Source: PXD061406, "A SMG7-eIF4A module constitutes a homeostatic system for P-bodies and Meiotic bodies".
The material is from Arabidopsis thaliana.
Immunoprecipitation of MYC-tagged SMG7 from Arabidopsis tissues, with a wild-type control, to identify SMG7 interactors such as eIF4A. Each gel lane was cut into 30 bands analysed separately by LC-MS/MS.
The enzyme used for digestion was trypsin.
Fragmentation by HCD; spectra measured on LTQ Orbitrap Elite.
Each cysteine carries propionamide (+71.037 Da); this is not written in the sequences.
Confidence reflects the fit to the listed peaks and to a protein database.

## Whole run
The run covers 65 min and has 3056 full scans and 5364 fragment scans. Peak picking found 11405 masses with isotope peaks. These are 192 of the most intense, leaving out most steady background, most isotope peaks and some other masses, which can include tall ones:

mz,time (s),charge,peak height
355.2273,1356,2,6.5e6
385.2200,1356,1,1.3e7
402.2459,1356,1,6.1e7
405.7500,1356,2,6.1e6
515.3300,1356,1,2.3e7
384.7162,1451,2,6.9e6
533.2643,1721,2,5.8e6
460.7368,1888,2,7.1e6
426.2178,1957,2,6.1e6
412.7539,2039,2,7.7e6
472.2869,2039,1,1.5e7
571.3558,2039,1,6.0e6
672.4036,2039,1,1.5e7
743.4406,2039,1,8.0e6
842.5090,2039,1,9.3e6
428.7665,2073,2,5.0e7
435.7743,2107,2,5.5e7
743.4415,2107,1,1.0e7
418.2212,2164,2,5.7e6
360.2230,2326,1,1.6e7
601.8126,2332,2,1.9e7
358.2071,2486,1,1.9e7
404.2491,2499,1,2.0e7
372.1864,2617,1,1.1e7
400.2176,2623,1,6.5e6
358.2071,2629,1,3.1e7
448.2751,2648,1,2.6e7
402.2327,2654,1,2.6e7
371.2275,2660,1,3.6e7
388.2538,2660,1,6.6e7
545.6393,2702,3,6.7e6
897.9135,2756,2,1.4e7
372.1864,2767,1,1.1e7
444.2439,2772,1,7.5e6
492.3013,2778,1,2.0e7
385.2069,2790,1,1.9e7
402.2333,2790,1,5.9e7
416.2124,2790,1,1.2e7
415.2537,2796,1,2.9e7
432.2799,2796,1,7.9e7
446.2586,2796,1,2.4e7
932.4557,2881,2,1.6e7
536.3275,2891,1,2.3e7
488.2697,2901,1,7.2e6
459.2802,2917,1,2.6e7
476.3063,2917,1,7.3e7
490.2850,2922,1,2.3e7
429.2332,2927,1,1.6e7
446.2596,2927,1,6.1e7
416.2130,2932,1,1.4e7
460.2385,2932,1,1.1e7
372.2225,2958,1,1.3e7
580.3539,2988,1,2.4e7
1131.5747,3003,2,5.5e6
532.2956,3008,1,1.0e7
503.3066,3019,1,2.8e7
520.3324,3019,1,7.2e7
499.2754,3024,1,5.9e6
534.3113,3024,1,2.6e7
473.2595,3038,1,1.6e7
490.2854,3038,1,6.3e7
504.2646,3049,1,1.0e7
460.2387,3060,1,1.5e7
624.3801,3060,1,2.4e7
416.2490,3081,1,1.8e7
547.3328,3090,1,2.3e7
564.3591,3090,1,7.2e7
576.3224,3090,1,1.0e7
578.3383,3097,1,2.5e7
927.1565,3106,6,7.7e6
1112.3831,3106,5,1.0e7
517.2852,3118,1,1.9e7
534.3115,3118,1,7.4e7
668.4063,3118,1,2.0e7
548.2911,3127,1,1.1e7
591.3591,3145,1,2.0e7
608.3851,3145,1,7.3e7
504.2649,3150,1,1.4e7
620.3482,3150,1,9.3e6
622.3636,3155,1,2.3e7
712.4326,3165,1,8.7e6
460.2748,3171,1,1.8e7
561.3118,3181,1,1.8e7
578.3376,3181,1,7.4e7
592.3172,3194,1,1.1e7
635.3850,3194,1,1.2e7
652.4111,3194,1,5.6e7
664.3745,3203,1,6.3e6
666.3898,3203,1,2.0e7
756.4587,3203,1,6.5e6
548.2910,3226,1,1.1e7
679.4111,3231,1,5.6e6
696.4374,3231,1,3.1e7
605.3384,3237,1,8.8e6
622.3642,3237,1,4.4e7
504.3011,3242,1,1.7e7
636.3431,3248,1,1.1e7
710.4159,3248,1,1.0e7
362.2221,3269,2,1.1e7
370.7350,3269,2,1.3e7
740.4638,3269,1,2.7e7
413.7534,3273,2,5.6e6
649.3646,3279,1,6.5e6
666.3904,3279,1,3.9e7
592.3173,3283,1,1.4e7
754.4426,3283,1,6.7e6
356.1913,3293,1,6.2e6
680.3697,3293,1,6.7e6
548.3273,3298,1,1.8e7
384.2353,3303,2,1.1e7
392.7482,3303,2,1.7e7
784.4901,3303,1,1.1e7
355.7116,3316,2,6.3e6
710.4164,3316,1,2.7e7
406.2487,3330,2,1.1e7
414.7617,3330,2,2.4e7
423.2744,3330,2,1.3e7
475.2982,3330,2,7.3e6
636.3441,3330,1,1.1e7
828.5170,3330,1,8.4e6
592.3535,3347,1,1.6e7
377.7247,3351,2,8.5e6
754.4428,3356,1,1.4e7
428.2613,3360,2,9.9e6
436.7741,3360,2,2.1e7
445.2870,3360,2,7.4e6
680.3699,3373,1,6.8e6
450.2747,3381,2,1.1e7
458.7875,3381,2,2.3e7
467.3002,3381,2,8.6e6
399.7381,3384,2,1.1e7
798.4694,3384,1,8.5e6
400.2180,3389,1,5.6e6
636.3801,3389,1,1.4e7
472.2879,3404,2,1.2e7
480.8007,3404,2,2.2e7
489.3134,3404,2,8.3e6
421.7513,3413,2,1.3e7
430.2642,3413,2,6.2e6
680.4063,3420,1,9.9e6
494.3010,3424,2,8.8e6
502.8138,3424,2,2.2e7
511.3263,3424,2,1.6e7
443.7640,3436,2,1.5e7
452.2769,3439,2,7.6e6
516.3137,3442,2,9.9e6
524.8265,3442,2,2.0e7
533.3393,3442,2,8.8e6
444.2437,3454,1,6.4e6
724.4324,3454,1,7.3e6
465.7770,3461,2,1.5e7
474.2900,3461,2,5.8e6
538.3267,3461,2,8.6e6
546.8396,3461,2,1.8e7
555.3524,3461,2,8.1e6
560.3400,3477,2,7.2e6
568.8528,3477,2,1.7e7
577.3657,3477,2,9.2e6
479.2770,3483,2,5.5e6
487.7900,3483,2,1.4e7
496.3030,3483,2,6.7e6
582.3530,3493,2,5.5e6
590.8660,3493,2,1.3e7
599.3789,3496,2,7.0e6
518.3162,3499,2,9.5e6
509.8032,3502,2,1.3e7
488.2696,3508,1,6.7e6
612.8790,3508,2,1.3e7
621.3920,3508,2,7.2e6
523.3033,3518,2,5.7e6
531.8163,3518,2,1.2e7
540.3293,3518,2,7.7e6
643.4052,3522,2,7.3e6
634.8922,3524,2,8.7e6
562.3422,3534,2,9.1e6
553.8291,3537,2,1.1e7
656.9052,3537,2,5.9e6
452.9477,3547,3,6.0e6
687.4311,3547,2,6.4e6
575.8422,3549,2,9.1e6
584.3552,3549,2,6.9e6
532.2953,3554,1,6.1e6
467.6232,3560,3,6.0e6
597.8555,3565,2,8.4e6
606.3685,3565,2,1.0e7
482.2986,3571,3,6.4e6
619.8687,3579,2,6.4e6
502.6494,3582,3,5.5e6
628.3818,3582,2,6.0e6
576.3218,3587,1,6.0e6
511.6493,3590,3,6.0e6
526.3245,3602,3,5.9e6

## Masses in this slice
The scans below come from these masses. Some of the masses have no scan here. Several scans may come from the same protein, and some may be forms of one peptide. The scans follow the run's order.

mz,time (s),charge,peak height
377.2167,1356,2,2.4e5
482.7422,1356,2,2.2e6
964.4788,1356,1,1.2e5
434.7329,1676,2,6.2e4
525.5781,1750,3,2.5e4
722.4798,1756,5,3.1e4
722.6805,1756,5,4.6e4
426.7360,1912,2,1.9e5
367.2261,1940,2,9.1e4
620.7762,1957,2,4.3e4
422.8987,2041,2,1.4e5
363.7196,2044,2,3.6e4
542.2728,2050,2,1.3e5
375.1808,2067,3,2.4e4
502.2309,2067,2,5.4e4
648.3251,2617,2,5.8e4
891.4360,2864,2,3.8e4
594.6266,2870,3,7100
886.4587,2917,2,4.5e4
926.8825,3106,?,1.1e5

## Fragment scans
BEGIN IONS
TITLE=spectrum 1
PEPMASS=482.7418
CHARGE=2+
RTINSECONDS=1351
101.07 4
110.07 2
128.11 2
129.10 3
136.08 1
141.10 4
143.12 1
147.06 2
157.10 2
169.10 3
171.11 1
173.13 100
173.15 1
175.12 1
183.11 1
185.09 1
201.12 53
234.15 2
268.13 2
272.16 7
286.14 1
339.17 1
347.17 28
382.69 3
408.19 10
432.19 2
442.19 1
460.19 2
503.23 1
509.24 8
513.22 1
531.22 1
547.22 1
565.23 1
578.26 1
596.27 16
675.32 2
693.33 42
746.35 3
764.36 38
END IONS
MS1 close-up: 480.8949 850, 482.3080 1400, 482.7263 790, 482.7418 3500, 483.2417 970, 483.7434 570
Assigned peaks: y2 +SK = 234.15; y3 +C = 408.19; y4 +T = 509.24; y5 +S = 596.27; y6 +P = 693.33; y6^2 = 347.17; y7 +A = 764.36; y7^2 = 382.69; b2 +TV = 201.12; b3 +A = 272.16; y1-H2O = 129.10; y5-H2O = 578.26; y6-H2O = 675.32; y7-H2O = 746.35; b2-H2O = 183.11; a2 = 173.13; internal AP-CO = 141.10; internal VA-CO = 143.12; internal PS-CO = 157.10; internal AP = 169.10; internal VA = 171.11; internal PS = 185.09; internal PST-H2O = 268.13; internal PST = 286.14; internal PSTC = 460.19; internal PSTCS = 547.22
Likeliest peptide: TVAPSTCSK - almost certain, 99%

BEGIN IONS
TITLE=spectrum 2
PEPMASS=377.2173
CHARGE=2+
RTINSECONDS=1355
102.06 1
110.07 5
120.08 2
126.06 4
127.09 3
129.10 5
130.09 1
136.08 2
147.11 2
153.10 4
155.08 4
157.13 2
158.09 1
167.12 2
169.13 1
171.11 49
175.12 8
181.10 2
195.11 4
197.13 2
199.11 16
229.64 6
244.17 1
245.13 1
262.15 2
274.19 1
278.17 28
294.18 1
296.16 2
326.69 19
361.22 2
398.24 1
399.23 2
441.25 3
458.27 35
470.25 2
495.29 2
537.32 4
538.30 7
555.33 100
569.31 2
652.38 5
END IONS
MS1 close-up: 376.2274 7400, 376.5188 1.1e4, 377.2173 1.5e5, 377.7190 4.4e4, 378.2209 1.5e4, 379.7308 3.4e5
Assigned peaks: y1 +R = 175.12; y2 +S = 262.15; y3 +V = 361.22; y4 +P = 458.27; y4^2 = 229.64; y5 +P = 555.33; y5^2 = 278.17; y6 +P = 652.38; y6^2 = 326.69; b2 +TP = 199.11; b3 +P = 296.16; y1-NH3 = 158.09; y2-NH3 = 245.13; y4-NH3 = 441.25; y5-H2O = 537.32; y5-NH3 = 538.30; b2-H2O = 181.10; a2 = 171.11; internal PP-CO = 167.12; internal PV-CO = 169.13; internal PP = 195.11; internal PV = 197.13; internal PPV = 294.18
Likeliest peptide: TPPPVSR - almost certain, 99%

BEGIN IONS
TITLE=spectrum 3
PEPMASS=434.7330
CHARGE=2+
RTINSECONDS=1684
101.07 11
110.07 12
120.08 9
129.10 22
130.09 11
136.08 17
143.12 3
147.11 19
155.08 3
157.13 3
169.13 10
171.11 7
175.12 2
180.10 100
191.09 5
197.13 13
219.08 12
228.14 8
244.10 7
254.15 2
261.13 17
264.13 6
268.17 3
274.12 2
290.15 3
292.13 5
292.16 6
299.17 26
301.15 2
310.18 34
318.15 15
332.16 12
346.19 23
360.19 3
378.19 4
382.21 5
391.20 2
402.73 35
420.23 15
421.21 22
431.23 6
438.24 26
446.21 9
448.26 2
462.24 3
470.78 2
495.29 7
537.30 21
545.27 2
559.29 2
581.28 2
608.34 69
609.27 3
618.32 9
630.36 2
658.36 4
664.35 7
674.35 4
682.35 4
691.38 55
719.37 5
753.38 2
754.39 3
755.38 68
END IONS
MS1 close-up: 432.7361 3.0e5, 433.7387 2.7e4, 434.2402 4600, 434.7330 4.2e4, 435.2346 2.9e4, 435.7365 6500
Assigned peaks: y1 +K = 147.11; y2 +Y = 310.18; y3 +Q = 438.24; y4 +V = 537.30; y5 +A = 608.34; y6 +M(ox) = 755.38; y6^2 = 378.19; b2 +IM(ox) = 261.13; b3 +A = 332.16; b4 +V = 431.23; b5 +Q = 559.29; y1-H2O = 129.10; y1-NH3 = 130.09; y3-H2O = 420.23; y3-NH3 = 421.21; y6-CH4SO = 691.38; y6-CH4SO^2 = 346.19; b2-CH4SO = 197.13; b3-CH4SO = 268.17; b5-CH4SO = 495.29; b6-CH4SO = 658.36; precursor-CH4SO^2 = 402.73; internal AVQ = 299.17; internal M(ox)AV = 318.15; internal VQY = 391.20; internal M(ox)AVQ = 446.21; internal AVQY = 462.24; imm(Q) = 101.07; imm(Y) = 136.08
Likeliest peptide: IM(ox)AVQYK - almost certain, 99%

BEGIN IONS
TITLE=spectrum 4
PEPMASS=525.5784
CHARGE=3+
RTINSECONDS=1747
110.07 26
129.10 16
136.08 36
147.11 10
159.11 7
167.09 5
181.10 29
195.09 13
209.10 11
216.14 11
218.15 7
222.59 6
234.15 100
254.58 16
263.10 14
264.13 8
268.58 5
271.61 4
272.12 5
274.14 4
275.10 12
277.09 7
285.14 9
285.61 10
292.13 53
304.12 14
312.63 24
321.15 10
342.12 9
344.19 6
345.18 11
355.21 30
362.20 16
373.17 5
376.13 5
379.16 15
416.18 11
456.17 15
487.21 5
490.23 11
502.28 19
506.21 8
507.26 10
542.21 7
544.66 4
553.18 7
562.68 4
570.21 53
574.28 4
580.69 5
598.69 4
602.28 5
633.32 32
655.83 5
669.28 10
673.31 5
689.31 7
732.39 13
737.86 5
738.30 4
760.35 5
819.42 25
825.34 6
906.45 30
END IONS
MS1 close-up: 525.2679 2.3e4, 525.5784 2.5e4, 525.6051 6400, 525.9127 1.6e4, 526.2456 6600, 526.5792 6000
Assigned peaks: y1 +K = 147.11; y2 +A = 218.15; y3 +H = 355.21; y4 +F = 502.28; y5 +M = 633.32; y6 +V = 732.39; y7 +S = 819.42; y8 +S = 906.45; b2 +GH = 195.09; b3 +M(ox) = 342.12; b4 +N = 456.17; b5 +N = 570.21; b5^2 = 285.61; b6 +V = 669.28; y1-H2O = 129.10; b5-CH4SO = 506.21; b5-NH3 = 553.18; b5-NH3^2 = 277.09; b7-H2O = 738.30; a2 = 167.09; a5 = 542.21; internal VSS = 274.14; internal M(ox)NN = 376.13; internal MFH = 416.18; internal MFHA = 487.21; imm(H) = 110.07
Likeliest peptide: GHM(ox)NNVSSVMFHAK - almost certain, 99%

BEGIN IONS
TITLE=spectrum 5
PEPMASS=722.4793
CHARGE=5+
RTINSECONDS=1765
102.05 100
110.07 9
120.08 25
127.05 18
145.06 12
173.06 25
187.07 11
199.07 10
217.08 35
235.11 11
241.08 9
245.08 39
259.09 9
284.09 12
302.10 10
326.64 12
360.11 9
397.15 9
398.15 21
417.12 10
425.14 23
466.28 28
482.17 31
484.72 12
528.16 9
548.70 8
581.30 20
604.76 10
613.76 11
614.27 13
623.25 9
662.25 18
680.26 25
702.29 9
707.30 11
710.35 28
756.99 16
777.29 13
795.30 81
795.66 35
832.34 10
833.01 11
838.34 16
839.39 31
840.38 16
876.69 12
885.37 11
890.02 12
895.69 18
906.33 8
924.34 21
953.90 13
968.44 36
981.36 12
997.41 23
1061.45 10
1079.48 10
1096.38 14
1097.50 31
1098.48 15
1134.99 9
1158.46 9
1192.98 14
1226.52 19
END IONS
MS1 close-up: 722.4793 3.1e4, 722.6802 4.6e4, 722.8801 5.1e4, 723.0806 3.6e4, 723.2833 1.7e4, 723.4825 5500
Assigned peaks: y3 +YRK = 466.28; y4 +D = 581.30; y5 +E = 710.35; y6 +E = 839.39; y7 +E = 968.44; y7^2 = 484.72; y8 +E = 1097.50; y9 +E = 1226.52; y9^2 = 613.76; y14^2 = 885.37; y15^2 +H = 953.90; y16^2 +S = 997.41; y17^2 +Q = 1061.45; y18^2 +F = 1134.99; y18^3 = 756.99; y20^3 +ED = 838.34; y21^3 +D = 876.69; y22^3 +G = 895.69; b2 +GD = 173.06; b4 +DH = 425.14; b5 +G = 482.17; b7 +PT = 680.26; b8 +D = 795.30; b8^2 = 398.15; b9 +E = 924.34; b10 +G = 981.36; b11 +D = 1096.38; b11^2 = 548.70; y8-H2O = 1079.48; y9-H2O^2 = 604.76; b7-H2O = 662.25; b8-H2O = 777.29; b9-H2O = 906.33; a2 = 145.06; a4 = 397.15; internal EG = 187.07; internal TD-H2O = 199.07; internal TD = 217.08; internal EE-H2O = 241.08; internal DE = 245.08; internal EE = 259.09; internal DEG-H2O = 284.09; internal DEG = 302.10; internal DED = 360.11; internal DEGD = 417.12; imm(E) = 102.05; imm(H) = 110.07; imm(F) = 120.08; y9^2 M+1 = 614.27
Likeliest peptide: GDDHGPTDEGDEDFQSHQDNGEEEEEEDYRK - almost certain, 99%

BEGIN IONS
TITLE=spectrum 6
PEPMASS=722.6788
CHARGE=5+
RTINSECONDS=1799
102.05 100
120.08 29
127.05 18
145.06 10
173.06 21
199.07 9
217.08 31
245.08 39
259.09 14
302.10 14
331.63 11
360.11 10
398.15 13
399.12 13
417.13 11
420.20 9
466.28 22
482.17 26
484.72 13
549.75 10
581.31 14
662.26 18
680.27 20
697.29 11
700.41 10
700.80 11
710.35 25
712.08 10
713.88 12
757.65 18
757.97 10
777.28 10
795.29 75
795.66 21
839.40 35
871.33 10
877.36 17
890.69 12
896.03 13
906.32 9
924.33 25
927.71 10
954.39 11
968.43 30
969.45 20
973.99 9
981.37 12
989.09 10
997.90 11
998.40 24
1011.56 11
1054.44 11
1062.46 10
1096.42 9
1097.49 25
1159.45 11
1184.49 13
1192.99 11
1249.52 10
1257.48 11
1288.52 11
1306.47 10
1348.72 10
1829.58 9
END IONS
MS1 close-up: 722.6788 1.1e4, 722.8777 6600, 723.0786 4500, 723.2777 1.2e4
Relative to scan 5, the neutral mass is about 1.00 Da heavier. Recurring here: scan 5's b10, y3, y4, y5, y6, y7, y7^2 and y8. Shifted by that mass, divided by the ion's charge: scan 5's y15^2 to 954.39, y16^2 to 997.90, y22^3 to 896.03.
Assigned peaks: y3 +YRK = 466.28; y4 +D = 581.31; y5 +E = 710.35; y6 +E = 839.40; y6^2 = 420.20; y7 +E = 968.43; y7^2 = 484.72; y8 +E = 1097.49; y15^2 = 954.39; y16^2 +S = 997.90; y19^2 +DFQ = 1192.99; y19^3 = 795.66; y20^2 +E = 1257.48; y22^3 +GD = 896.03; b2 +GD = 173.06; b5 +DHG = 482.17; b7 +PT = 680.27; b8 +D = 795.29; b8^2 = 398.15; b9 +E = 924.33; b10 +G = 981.37; y14-NH3^2 = 877.36; b7-H2O = 662.26; b7-H2O^2 = 331.63; b8-H2O = 777.28; b9-H2O = 906.32; a2 = 145.06; internal TD-H2O = 199.07; internal TD = 217.08; internal DE = 245.08; internal EE = 259.09; internal DEG = 302.10; internal DED = 360.11; internal DEGD = 417.13; imm(E) = 102.05; imm(F) = 120.08; y16^2 M+1 = 998.40
Likeliest peptide: GDDHGPTDEGDEDFQSHQDN(deam)GEEEEEEDYRK - highly likely, 85% / GDDHGPTDEGDEDFQSHQ(deam)DNGEEEEEEDYRK - less likely, 10%
Localization is not certain.

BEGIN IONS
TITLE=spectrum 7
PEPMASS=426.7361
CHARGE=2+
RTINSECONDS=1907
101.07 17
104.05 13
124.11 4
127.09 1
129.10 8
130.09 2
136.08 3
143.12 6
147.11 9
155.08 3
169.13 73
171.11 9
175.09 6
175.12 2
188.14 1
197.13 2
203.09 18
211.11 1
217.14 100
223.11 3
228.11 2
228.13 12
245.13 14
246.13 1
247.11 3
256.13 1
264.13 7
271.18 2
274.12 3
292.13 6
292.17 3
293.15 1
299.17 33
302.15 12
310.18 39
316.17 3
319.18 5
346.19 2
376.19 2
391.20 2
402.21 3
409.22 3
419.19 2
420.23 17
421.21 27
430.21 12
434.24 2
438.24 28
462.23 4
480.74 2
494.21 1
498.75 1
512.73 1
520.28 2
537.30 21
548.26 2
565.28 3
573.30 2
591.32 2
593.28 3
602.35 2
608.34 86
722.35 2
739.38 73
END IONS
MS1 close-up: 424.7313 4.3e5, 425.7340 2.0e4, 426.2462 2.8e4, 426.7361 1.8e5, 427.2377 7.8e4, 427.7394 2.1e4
Compared with scan 3, the neutral mass is about 15.99 Da lighter. The peaks in common include scan 3's y1, y2, y3, y4 and y5. Moved by the same mass: scan 3's b2 to 245.13, b3 to 316.17, y6 to 739.38.
Assigned peaks: y1 +K = 147.11; y2 +Y = 310.18; y3 +Q = 438.24; y4 +V = 537.30; y5 +A = 608.34; y6 +M = 739.38; b2 +IM = 245.13; b3 +A = 316.17; y1-H2O = 129.10; y1-NH3 = 130.09; y2-H2O = 292.17; y2-NH3 = 293.15; y3-H2O = 420.23; y3-NH3 = 421.21; y4-NH3 = 520.28; y5-NH3 = 591.32; y6-NH3 = 722.35; a2 = 217.14; internal AV-CO = 143.12; internal AV = 171.11; internal MA-CO = 175.09; internal MA = 203.09; internal VQ = 228.13; internal QY-CO = 264.13; internal QY = 292.13; internal AVQ = 299.17; internal MAV = 302.15; internal VQY = 391.20; internal MAVQ = 430.21; internal AVQY = 462.23; imm(Q) = 101.07; imm(M) = 104.05; imm(Y) = 136.08
Likeliest peptide: IMAVQYK - almost certain, 99%

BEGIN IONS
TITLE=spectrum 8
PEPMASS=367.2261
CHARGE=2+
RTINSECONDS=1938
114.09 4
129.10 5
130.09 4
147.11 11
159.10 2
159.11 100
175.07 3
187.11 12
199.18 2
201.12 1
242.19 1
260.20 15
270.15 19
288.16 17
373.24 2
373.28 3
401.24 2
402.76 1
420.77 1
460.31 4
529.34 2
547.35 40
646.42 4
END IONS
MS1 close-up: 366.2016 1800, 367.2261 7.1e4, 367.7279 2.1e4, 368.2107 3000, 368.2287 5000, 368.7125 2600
Assigned peaks: y1 +K = 147.11; y2 +L = 260.20; y3 +L = 373.28; y4 +S = 460.31; y5 +S = 547.35; y6 +V = 646.42; b2 +SV = 187.11; y1-H2O = 129.10; y1-NH3 = 130.09; y2-H2O = 242.19; y5-H2O = 529.34; a2 = 159.11; internal SS = 175.07; internal SL = 201.12; internal SSL-H2O = 270.15; internal SSL = 288.16; internal SSLL = 401.24
Likeliest peptide: SVSSLLK - more likely than not, 75% / SVSSLIK - less likely, 20%
The I/L forms fit the peaks equally well.

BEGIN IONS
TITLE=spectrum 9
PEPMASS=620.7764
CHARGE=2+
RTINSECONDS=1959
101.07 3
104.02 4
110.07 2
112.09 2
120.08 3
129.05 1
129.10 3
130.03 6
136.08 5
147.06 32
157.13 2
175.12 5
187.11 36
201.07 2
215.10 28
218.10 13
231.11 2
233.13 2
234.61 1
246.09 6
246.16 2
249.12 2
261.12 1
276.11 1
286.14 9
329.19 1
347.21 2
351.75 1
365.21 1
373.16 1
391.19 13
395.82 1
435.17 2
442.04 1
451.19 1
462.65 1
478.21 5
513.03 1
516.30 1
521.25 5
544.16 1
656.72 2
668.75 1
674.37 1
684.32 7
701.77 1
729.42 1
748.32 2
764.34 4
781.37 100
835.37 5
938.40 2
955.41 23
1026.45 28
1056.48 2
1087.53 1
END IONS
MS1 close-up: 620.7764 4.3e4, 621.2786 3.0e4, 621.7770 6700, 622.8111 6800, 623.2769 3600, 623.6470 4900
Assigned peaks: y1 +R = 175.12; y2 +A = 246.16; y3 +T = 347.21; y4 +C = 521.25; y5 +Y = 684.32; y6 +P = 781.37; y6^2 = 391.19; y7 +C = 955.41; y7^2 = 478.21; y8 +A = 1026.45; b2 +DV = 215.10; b3 +A = 286.14; y3-H2O = 329.19; y6-NH3 = 764.34; a2 = 187.11; internal AC-CO = 218.10; internal PY-CO = 233.13; internal AC = 246.09; internal PY = 261.12; internal CPY = 435.17; imm(R-NH3) = 112.09; imm(Y) = 136.08
Likeliest peptide: DVACPYCTAR - almost certain, 99%

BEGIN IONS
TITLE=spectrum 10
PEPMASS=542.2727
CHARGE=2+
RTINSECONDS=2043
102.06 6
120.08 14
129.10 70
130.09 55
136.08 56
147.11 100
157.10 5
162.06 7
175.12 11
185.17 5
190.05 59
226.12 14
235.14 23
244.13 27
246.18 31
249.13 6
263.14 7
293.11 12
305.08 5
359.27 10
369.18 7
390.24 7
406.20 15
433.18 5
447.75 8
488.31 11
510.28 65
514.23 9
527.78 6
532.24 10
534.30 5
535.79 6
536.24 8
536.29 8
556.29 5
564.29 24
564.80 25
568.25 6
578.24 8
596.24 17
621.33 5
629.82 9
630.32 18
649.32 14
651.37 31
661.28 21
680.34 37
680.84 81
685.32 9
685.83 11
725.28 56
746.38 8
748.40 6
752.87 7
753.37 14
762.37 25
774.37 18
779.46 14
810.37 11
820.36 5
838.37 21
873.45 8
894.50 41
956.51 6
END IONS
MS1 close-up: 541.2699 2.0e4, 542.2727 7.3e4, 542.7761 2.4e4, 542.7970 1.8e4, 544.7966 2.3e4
Assigned peaks: y1 +K = 147.11; y2 +V = 246.18; y3 +L = 359.27; y4 +E = 488.31; y5 +Y = 651.37; y6 +K = 779.46; y6^2 = 390.24; y7 +D = 894.50; y7^2 = 447.75; b1 +(ac)-M(ox) = 190.05; b4 +DKY = 596.24; b5 +E = 725.28; b6 +L = 838.37; y1-H2O = 129.10; y1-NH3 = 130.09; b3-CH4SO = 369.18; b4-CH4SO = 532.24; b5-CH4SO = 661.28; b6-CH4SO = 774.37; b6-H2O = 820.36; a1 = 162.06; a6 = 810.37; precursor-CH4SO^2 = 510.28; internal DK = 244.13; internal YE = 293.11; internal YEL = 406.20; internal KYEL = 534.30; internal DKYE = 536.24; imm(E) = 102.06; imm(Y) = 136.08
Likeliest peptide: (ac)-M(ox)DKYELVK - almost certain, 99%

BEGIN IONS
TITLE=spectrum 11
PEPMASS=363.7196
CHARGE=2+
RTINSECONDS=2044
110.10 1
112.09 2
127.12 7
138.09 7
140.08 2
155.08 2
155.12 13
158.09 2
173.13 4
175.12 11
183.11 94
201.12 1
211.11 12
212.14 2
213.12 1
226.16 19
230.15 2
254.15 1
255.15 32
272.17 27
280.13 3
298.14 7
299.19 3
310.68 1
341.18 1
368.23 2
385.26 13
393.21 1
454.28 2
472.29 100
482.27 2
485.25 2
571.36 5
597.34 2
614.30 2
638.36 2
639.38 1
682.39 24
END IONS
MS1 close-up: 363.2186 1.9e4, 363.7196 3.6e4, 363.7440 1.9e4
Assigned peaks: none made
Likeliest peptide: none found

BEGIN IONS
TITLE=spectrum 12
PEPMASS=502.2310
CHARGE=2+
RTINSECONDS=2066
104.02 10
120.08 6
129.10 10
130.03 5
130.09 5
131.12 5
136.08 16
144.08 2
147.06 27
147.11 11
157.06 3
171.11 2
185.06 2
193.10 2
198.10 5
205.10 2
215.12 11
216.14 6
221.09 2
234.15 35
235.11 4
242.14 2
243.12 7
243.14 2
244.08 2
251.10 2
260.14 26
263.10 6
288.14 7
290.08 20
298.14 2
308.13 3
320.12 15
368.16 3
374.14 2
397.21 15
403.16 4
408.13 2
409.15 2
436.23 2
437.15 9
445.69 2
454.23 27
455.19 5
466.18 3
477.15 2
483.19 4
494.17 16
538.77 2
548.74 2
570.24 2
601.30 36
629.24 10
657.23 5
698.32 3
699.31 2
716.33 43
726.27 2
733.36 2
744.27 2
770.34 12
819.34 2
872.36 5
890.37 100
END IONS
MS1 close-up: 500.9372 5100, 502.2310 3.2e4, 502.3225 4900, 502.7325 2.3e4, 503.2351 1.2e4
Assigned peaks: y1 +K = 147.11; y2 +S = 234.15; y3 +Y = 397.21; y4 +G = 454.23; y5 +F = 601.30; y6 +D = 716.33; y7 +C = 890.37; y7^2 = 445.69; b2 +IC = 288.14; b3 +D = 403.16; y1-H2O = 129.10; y1-NH3 = 130.09; y2-H2O = 216.14; y6-NH3 = 699.31; y7-H2O = 872.36; a2 = 260.14; internal GY-CO = 193.10; internal FG = 205.10; internal GY = 221.09; internal DF-CO = 235.11; internal YS = 251.10; internal DF = 263.10; internal CD = 290.08; internal DFG = 320.12; internal FGY = 368.16; internal CDF = 437.15; internal FGYS = 455.19; internal DFGY = 483.19; internal CDFG = 494.17; imm(F) = 120.08; imm(Y) = 136.08
Likeliest peptide: ICDFGYSK - almost certain, 99%

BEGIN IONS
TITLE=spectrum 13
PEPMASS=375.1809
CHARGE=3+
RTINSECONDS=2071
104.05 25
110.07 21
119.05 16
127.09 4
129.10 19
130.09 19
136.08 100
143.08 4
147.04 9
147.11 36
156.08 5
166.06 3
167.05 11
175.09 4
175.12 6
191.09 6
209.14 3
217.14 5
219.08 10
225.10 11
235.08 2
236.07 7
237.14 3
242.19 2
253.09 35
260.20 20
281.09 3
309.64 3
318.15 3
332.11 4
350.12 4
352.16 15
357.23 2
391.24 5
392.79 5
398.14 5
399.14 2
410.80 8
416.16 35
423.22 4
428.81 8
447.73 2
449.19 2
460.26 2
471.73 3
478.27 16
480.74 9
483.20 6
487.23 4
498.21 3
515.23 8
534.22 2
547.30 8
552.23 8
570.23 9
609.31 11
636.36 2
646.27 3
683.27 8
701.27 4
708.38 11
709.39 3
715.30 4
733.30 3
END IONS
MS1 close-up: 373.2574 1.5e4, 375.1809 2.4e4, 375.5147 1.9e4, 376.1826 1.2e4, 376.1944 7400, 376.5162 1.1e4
Assigned peaks: y1 +K = 147.11; y2 +I = 260.20; y3 +M = 391.24; y4 +S = 478.27; y5 +M = 609.31; y6 +V = 708.38; y7^2 +H = 423.22; y8^2 +D = 480.74; b3 +YDH = 416.16; b4 +V = 515.23; b5 +M = 646.27; b6 +S = 733.30; y1-H2O = 129.10; y1-NH3 = 130.09; y2-H2O = 242.19; y4-H2O = 460.26; y8-H2O^2 = 471.73; b3-H2O = 398.14; b6-H2O = 715.30; a4 = 487.23; internal MS-CO = 191.09; internal HV-CO = 209.14; internal MS = 219.08; internal DH-CO = 225.10; internal HV = 237.14; internal DH = 253.09; internal VMS = 318.15; internal MSM-H2O = 332.11; internal MSM = 350.12; internal DHV = 352.16; internal DHVM = 483.20; imm(M) = 104.05; imm(H) = 110.07; imm(Y) = 136.08
Likeliest peptide: YDHVMSMIK - almost certain, 99%

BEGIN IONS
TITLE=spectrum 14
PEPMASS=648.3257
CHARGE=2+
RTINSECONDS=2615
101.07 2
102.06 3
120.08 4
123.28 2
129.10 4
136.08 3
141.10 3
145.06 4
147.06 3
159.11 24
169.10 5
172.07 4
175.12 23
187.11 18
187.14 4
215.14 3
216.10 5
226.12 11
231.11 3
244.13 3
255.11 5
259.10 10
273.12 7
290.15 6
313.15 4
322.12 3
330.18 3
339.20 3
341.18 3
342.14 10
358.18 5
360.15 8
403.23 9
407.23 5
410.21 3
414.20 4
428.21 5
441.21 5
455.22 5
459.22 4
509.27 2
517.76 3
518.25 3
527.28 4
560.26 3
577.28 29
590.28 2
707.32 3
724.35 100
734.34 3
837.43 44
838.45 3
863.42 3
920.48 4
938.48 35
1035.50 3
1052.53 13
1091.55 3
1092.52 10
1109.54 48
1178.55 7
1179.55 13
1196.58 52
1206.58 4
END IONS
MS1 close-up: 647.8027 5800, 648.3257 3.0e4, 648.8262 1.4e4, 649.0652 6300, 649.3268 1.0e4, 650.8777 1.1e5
Assigned peaks: y1 +R = 175.12; y2 +D = 290.15; y3 +L = 403.23; y4 +C = 577.28; y5 +F = 724.35; y6 +I = 837.43; y7 +T = 938.48; y8 +N = 1052.53; y9 +G = 1109.54; y10 +S = 1196.58; b2 +VS = 187.11; b3 +G = 244.13; b4 +N = 358.18; b5 +T = 459.22; y2-NH3 = 273.12; y5-NH3 = 707.32; y7-H2O = 920.48; y8-NH3 = 1035.50; y8-H2O^2 = 517.76; y8-NH3^2 = 518.25; y9-NH3 = 1092.52; y10-NH3 = 1179.55; y10-NH3^2 = 590.28; b2-H2O = 169.10; b3-H2O = 226.12; b5-H2O = 441.21; a2 = 159.11; a4 = 330.18; internal SG = 145.06; internal GN = 172.07; internal TI-CO = 187.14; internal TI = 215.14; internal NT = 216.10; internal SGN = 259.10; internal FC = 322.12; internal SGNT = 360.15; imm(F) = 120.08
Likeliest peptide: VSGNTIFCLDR - almost certain, 99%

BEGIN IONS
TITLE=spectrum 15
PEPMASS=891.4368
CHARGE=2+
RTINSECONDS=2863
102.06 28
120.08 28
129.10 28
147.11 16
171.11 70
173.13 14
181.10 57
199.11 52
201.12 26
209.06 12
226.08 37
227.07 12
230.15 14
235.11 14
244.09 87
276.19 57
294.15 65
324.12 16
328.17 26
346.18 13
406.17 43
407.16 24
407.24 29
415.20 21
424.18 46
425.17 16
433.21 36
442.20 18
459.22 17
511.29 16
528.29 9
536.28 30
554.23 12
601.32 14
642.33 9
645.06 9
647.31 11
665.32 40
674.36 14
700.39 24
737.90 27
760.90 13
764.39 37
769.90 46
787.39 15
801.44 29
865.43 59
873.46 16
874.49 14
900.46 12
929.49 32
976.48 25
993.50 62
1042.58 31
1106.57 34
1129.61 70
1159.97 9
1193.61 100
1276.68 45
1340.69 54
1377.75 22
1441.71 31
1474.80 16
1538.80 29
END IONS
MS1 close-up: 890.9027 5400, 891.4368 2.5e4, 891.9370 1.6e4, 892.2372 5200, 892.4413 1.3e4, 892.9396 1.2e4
Assigned peaks: y1 +K = 147.11; y2 +M(ox) = 294.15; y3 +I = 407.24; y4 +E = 536.28; y5 +E = 665.32; y6 +V = 764.39; y7 +T = 865.43; y8 +Q = 993.50; y9 +L = 1106.57; y10 +S = 1193.61; y11 +F = 1340.69; y12 +T = 1441.71; y13 +P = 1538.80; y13^2 = 769.90; b2 +EN = 244.09; b4 +PT = 442.20; y1-H2O = 129.10; y2-CH4SO = 230.15; y5-CH4SO = 601.32; y5-H2O = 647.31; y6-CH4SO = 700.39; y7-CH4SO = 801.44; y8-CH4SO = 929.49; y8-NH3 = 976.48; y9-CH4SO = 1042.58; y10-CH4SO = 1129.61; y11-CH4SO = 1276.68; y13-H2O^2 = 760.90; b2-H2O = 226.08; b2-NH3 = 227.07; b3-NH3 = 324.12; b4-H2O = 424.18; b4-NH3 = 425.17; a1 = 102.06; internal PT-CO = 171.11; internal SL-CO = 173.13; internal PT-H2O = 181.10; internal PT = 199.11; internal SL = 201.12; internal FS = 235.11; internal PTF-H2O = 328.17; internal PTF = 346.18; internal PTFS = 433.21; internal PTFSLQ = 674.36; imm(F) = 120.08
Likeliest peptide: ENPTFSLQTVEEIM(ox)K - almost certain, 99%

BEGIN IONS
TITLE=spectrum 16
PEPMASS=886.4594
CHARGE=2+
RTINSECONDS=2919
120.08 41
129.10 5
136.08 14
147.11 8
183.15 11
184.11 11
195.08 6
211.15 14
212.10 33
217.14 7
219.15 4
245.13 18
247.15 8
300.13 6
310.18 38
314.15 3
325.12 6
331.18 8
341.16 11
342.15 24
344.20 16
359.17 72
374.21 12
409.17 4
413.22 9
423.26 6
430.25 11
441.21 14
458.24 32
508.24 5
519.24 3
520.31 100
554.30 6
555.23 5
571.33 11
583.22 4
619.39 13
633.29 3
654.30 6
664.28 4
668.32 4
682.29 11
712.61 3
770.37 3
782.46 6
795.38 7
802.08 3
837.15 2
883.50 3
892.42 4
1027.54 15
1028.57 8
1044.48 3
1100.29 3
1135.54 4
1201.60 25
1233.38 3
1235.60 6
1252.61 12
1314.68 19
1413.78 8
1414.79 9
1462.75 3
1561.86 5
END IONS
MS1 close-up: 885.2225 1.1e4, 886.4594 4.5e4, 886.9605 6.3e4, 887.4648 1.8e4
Assigned peaks: y1 +K = 147.11; y2 +Y = 310.18; y3 +I = 423.26; y4 +P = 520.31; y5 +V = 619.39; y6 +Y = 782.46; y7 +T = 883.50; y9 +GS = 1027.54; y10 +C = 1201.60; y11 +I = 1314.68; b2 +NP = 212.10; b3 +F = 359.17; b4 +V = 458.24; b5 +I = 571.33; b11 = 1252.61; b13 +PI = 1462.75; y1-H2O = 129.10; b2-NH3 = 195.08; b3-H2O = 341.16; b3-NH3 = 342.15; b4-NH3 = 441.21; b5-NH3 = 554.30; b10-H2O = 1135.54; b11-NH3 = 1235.60; a2 = 184.11; a3 = 331.18; a4 = 430.25; internal PI-CO = 183.15; internal PI = 211.15; internal PF-CO = 217.14; internal FV-CO = 219.15; internal PF = 245.13; internal FV = 247.15; internal PFV = 344.20; internal PIY = 374.21; internal GSTY = 409.17; imm(F) = 120.08; imm(Y) = 136.08
Likeliest peptide: NPFVICGSTYVPIYK - almost certain, 99%

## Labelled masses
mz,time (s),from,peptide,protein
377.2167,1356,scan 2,TPPPVSR,SRK2A
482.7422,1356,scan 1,TVAPSTCSK,-
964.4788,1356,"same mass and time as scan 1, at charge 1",TVAPSTCSK,-
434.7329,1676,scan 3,IM(ox)AVQYK,SRK2A (or a close relative)
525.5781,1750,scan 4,GHM(ox)NNVSSVMFHAK,At2g21390 (or a close relative)
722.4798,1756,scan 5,GDDHGPTDEGDEDFQSHQDNGEEEEEEDYRK,GBPL3
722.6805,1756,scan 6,GDDHGPTDEGDEDFQSHQDN(deam)GEEEEEEDYRK (site uncertain),GBPL3
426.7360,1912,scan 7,IMAVQYK,SRK2A (or a close relative)
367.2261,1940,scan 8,SVSSLLK (I or L uncertain),a variant or close relative of SRK2A
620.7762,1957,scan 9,DVACPYCTAR,At2g21390
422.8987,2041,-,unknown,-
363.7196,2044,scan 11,unknown,-
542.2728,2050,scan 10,(ac)-M(ox)DKYELVK,SRK2A (or a close relative)
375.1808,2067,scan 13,YDHVMSMIK,At2g21390 (or a close relative)
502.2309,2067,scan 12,ICDFGYSK,SRK2A (or a close relative)
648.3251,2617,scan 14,VSGNTIFCLDR,At2g21390 (or a close relative)
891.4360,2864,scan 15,ENPTFSLQTVEEIM(ox)K,SRK2A
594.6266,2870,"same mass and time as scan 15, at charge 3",ENPTFSLQTVEEIM(ox)K,SRK2A
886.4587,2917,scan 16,NPFVICGSTYVPIYK,At2g21390
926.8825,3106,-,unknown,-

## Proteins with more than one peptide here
- Scans 2, 3, 7, 8, 10, 12 and 15: 6 peptides of Serine/threonine-protein kinase SRK2A (SRK2A, P43291) or of its close relatives.
- Scans 4, 9, 13, 14 and 16: 5 peptides of Coatomer subunit alpha-2 (At2g21390, Q9SJT9). These scans cover residues 246-259, 575-585, 610-618, 1158-1172 and 1176-1185 of its 1218 residues. 3 of the peptides could also come from a close relative.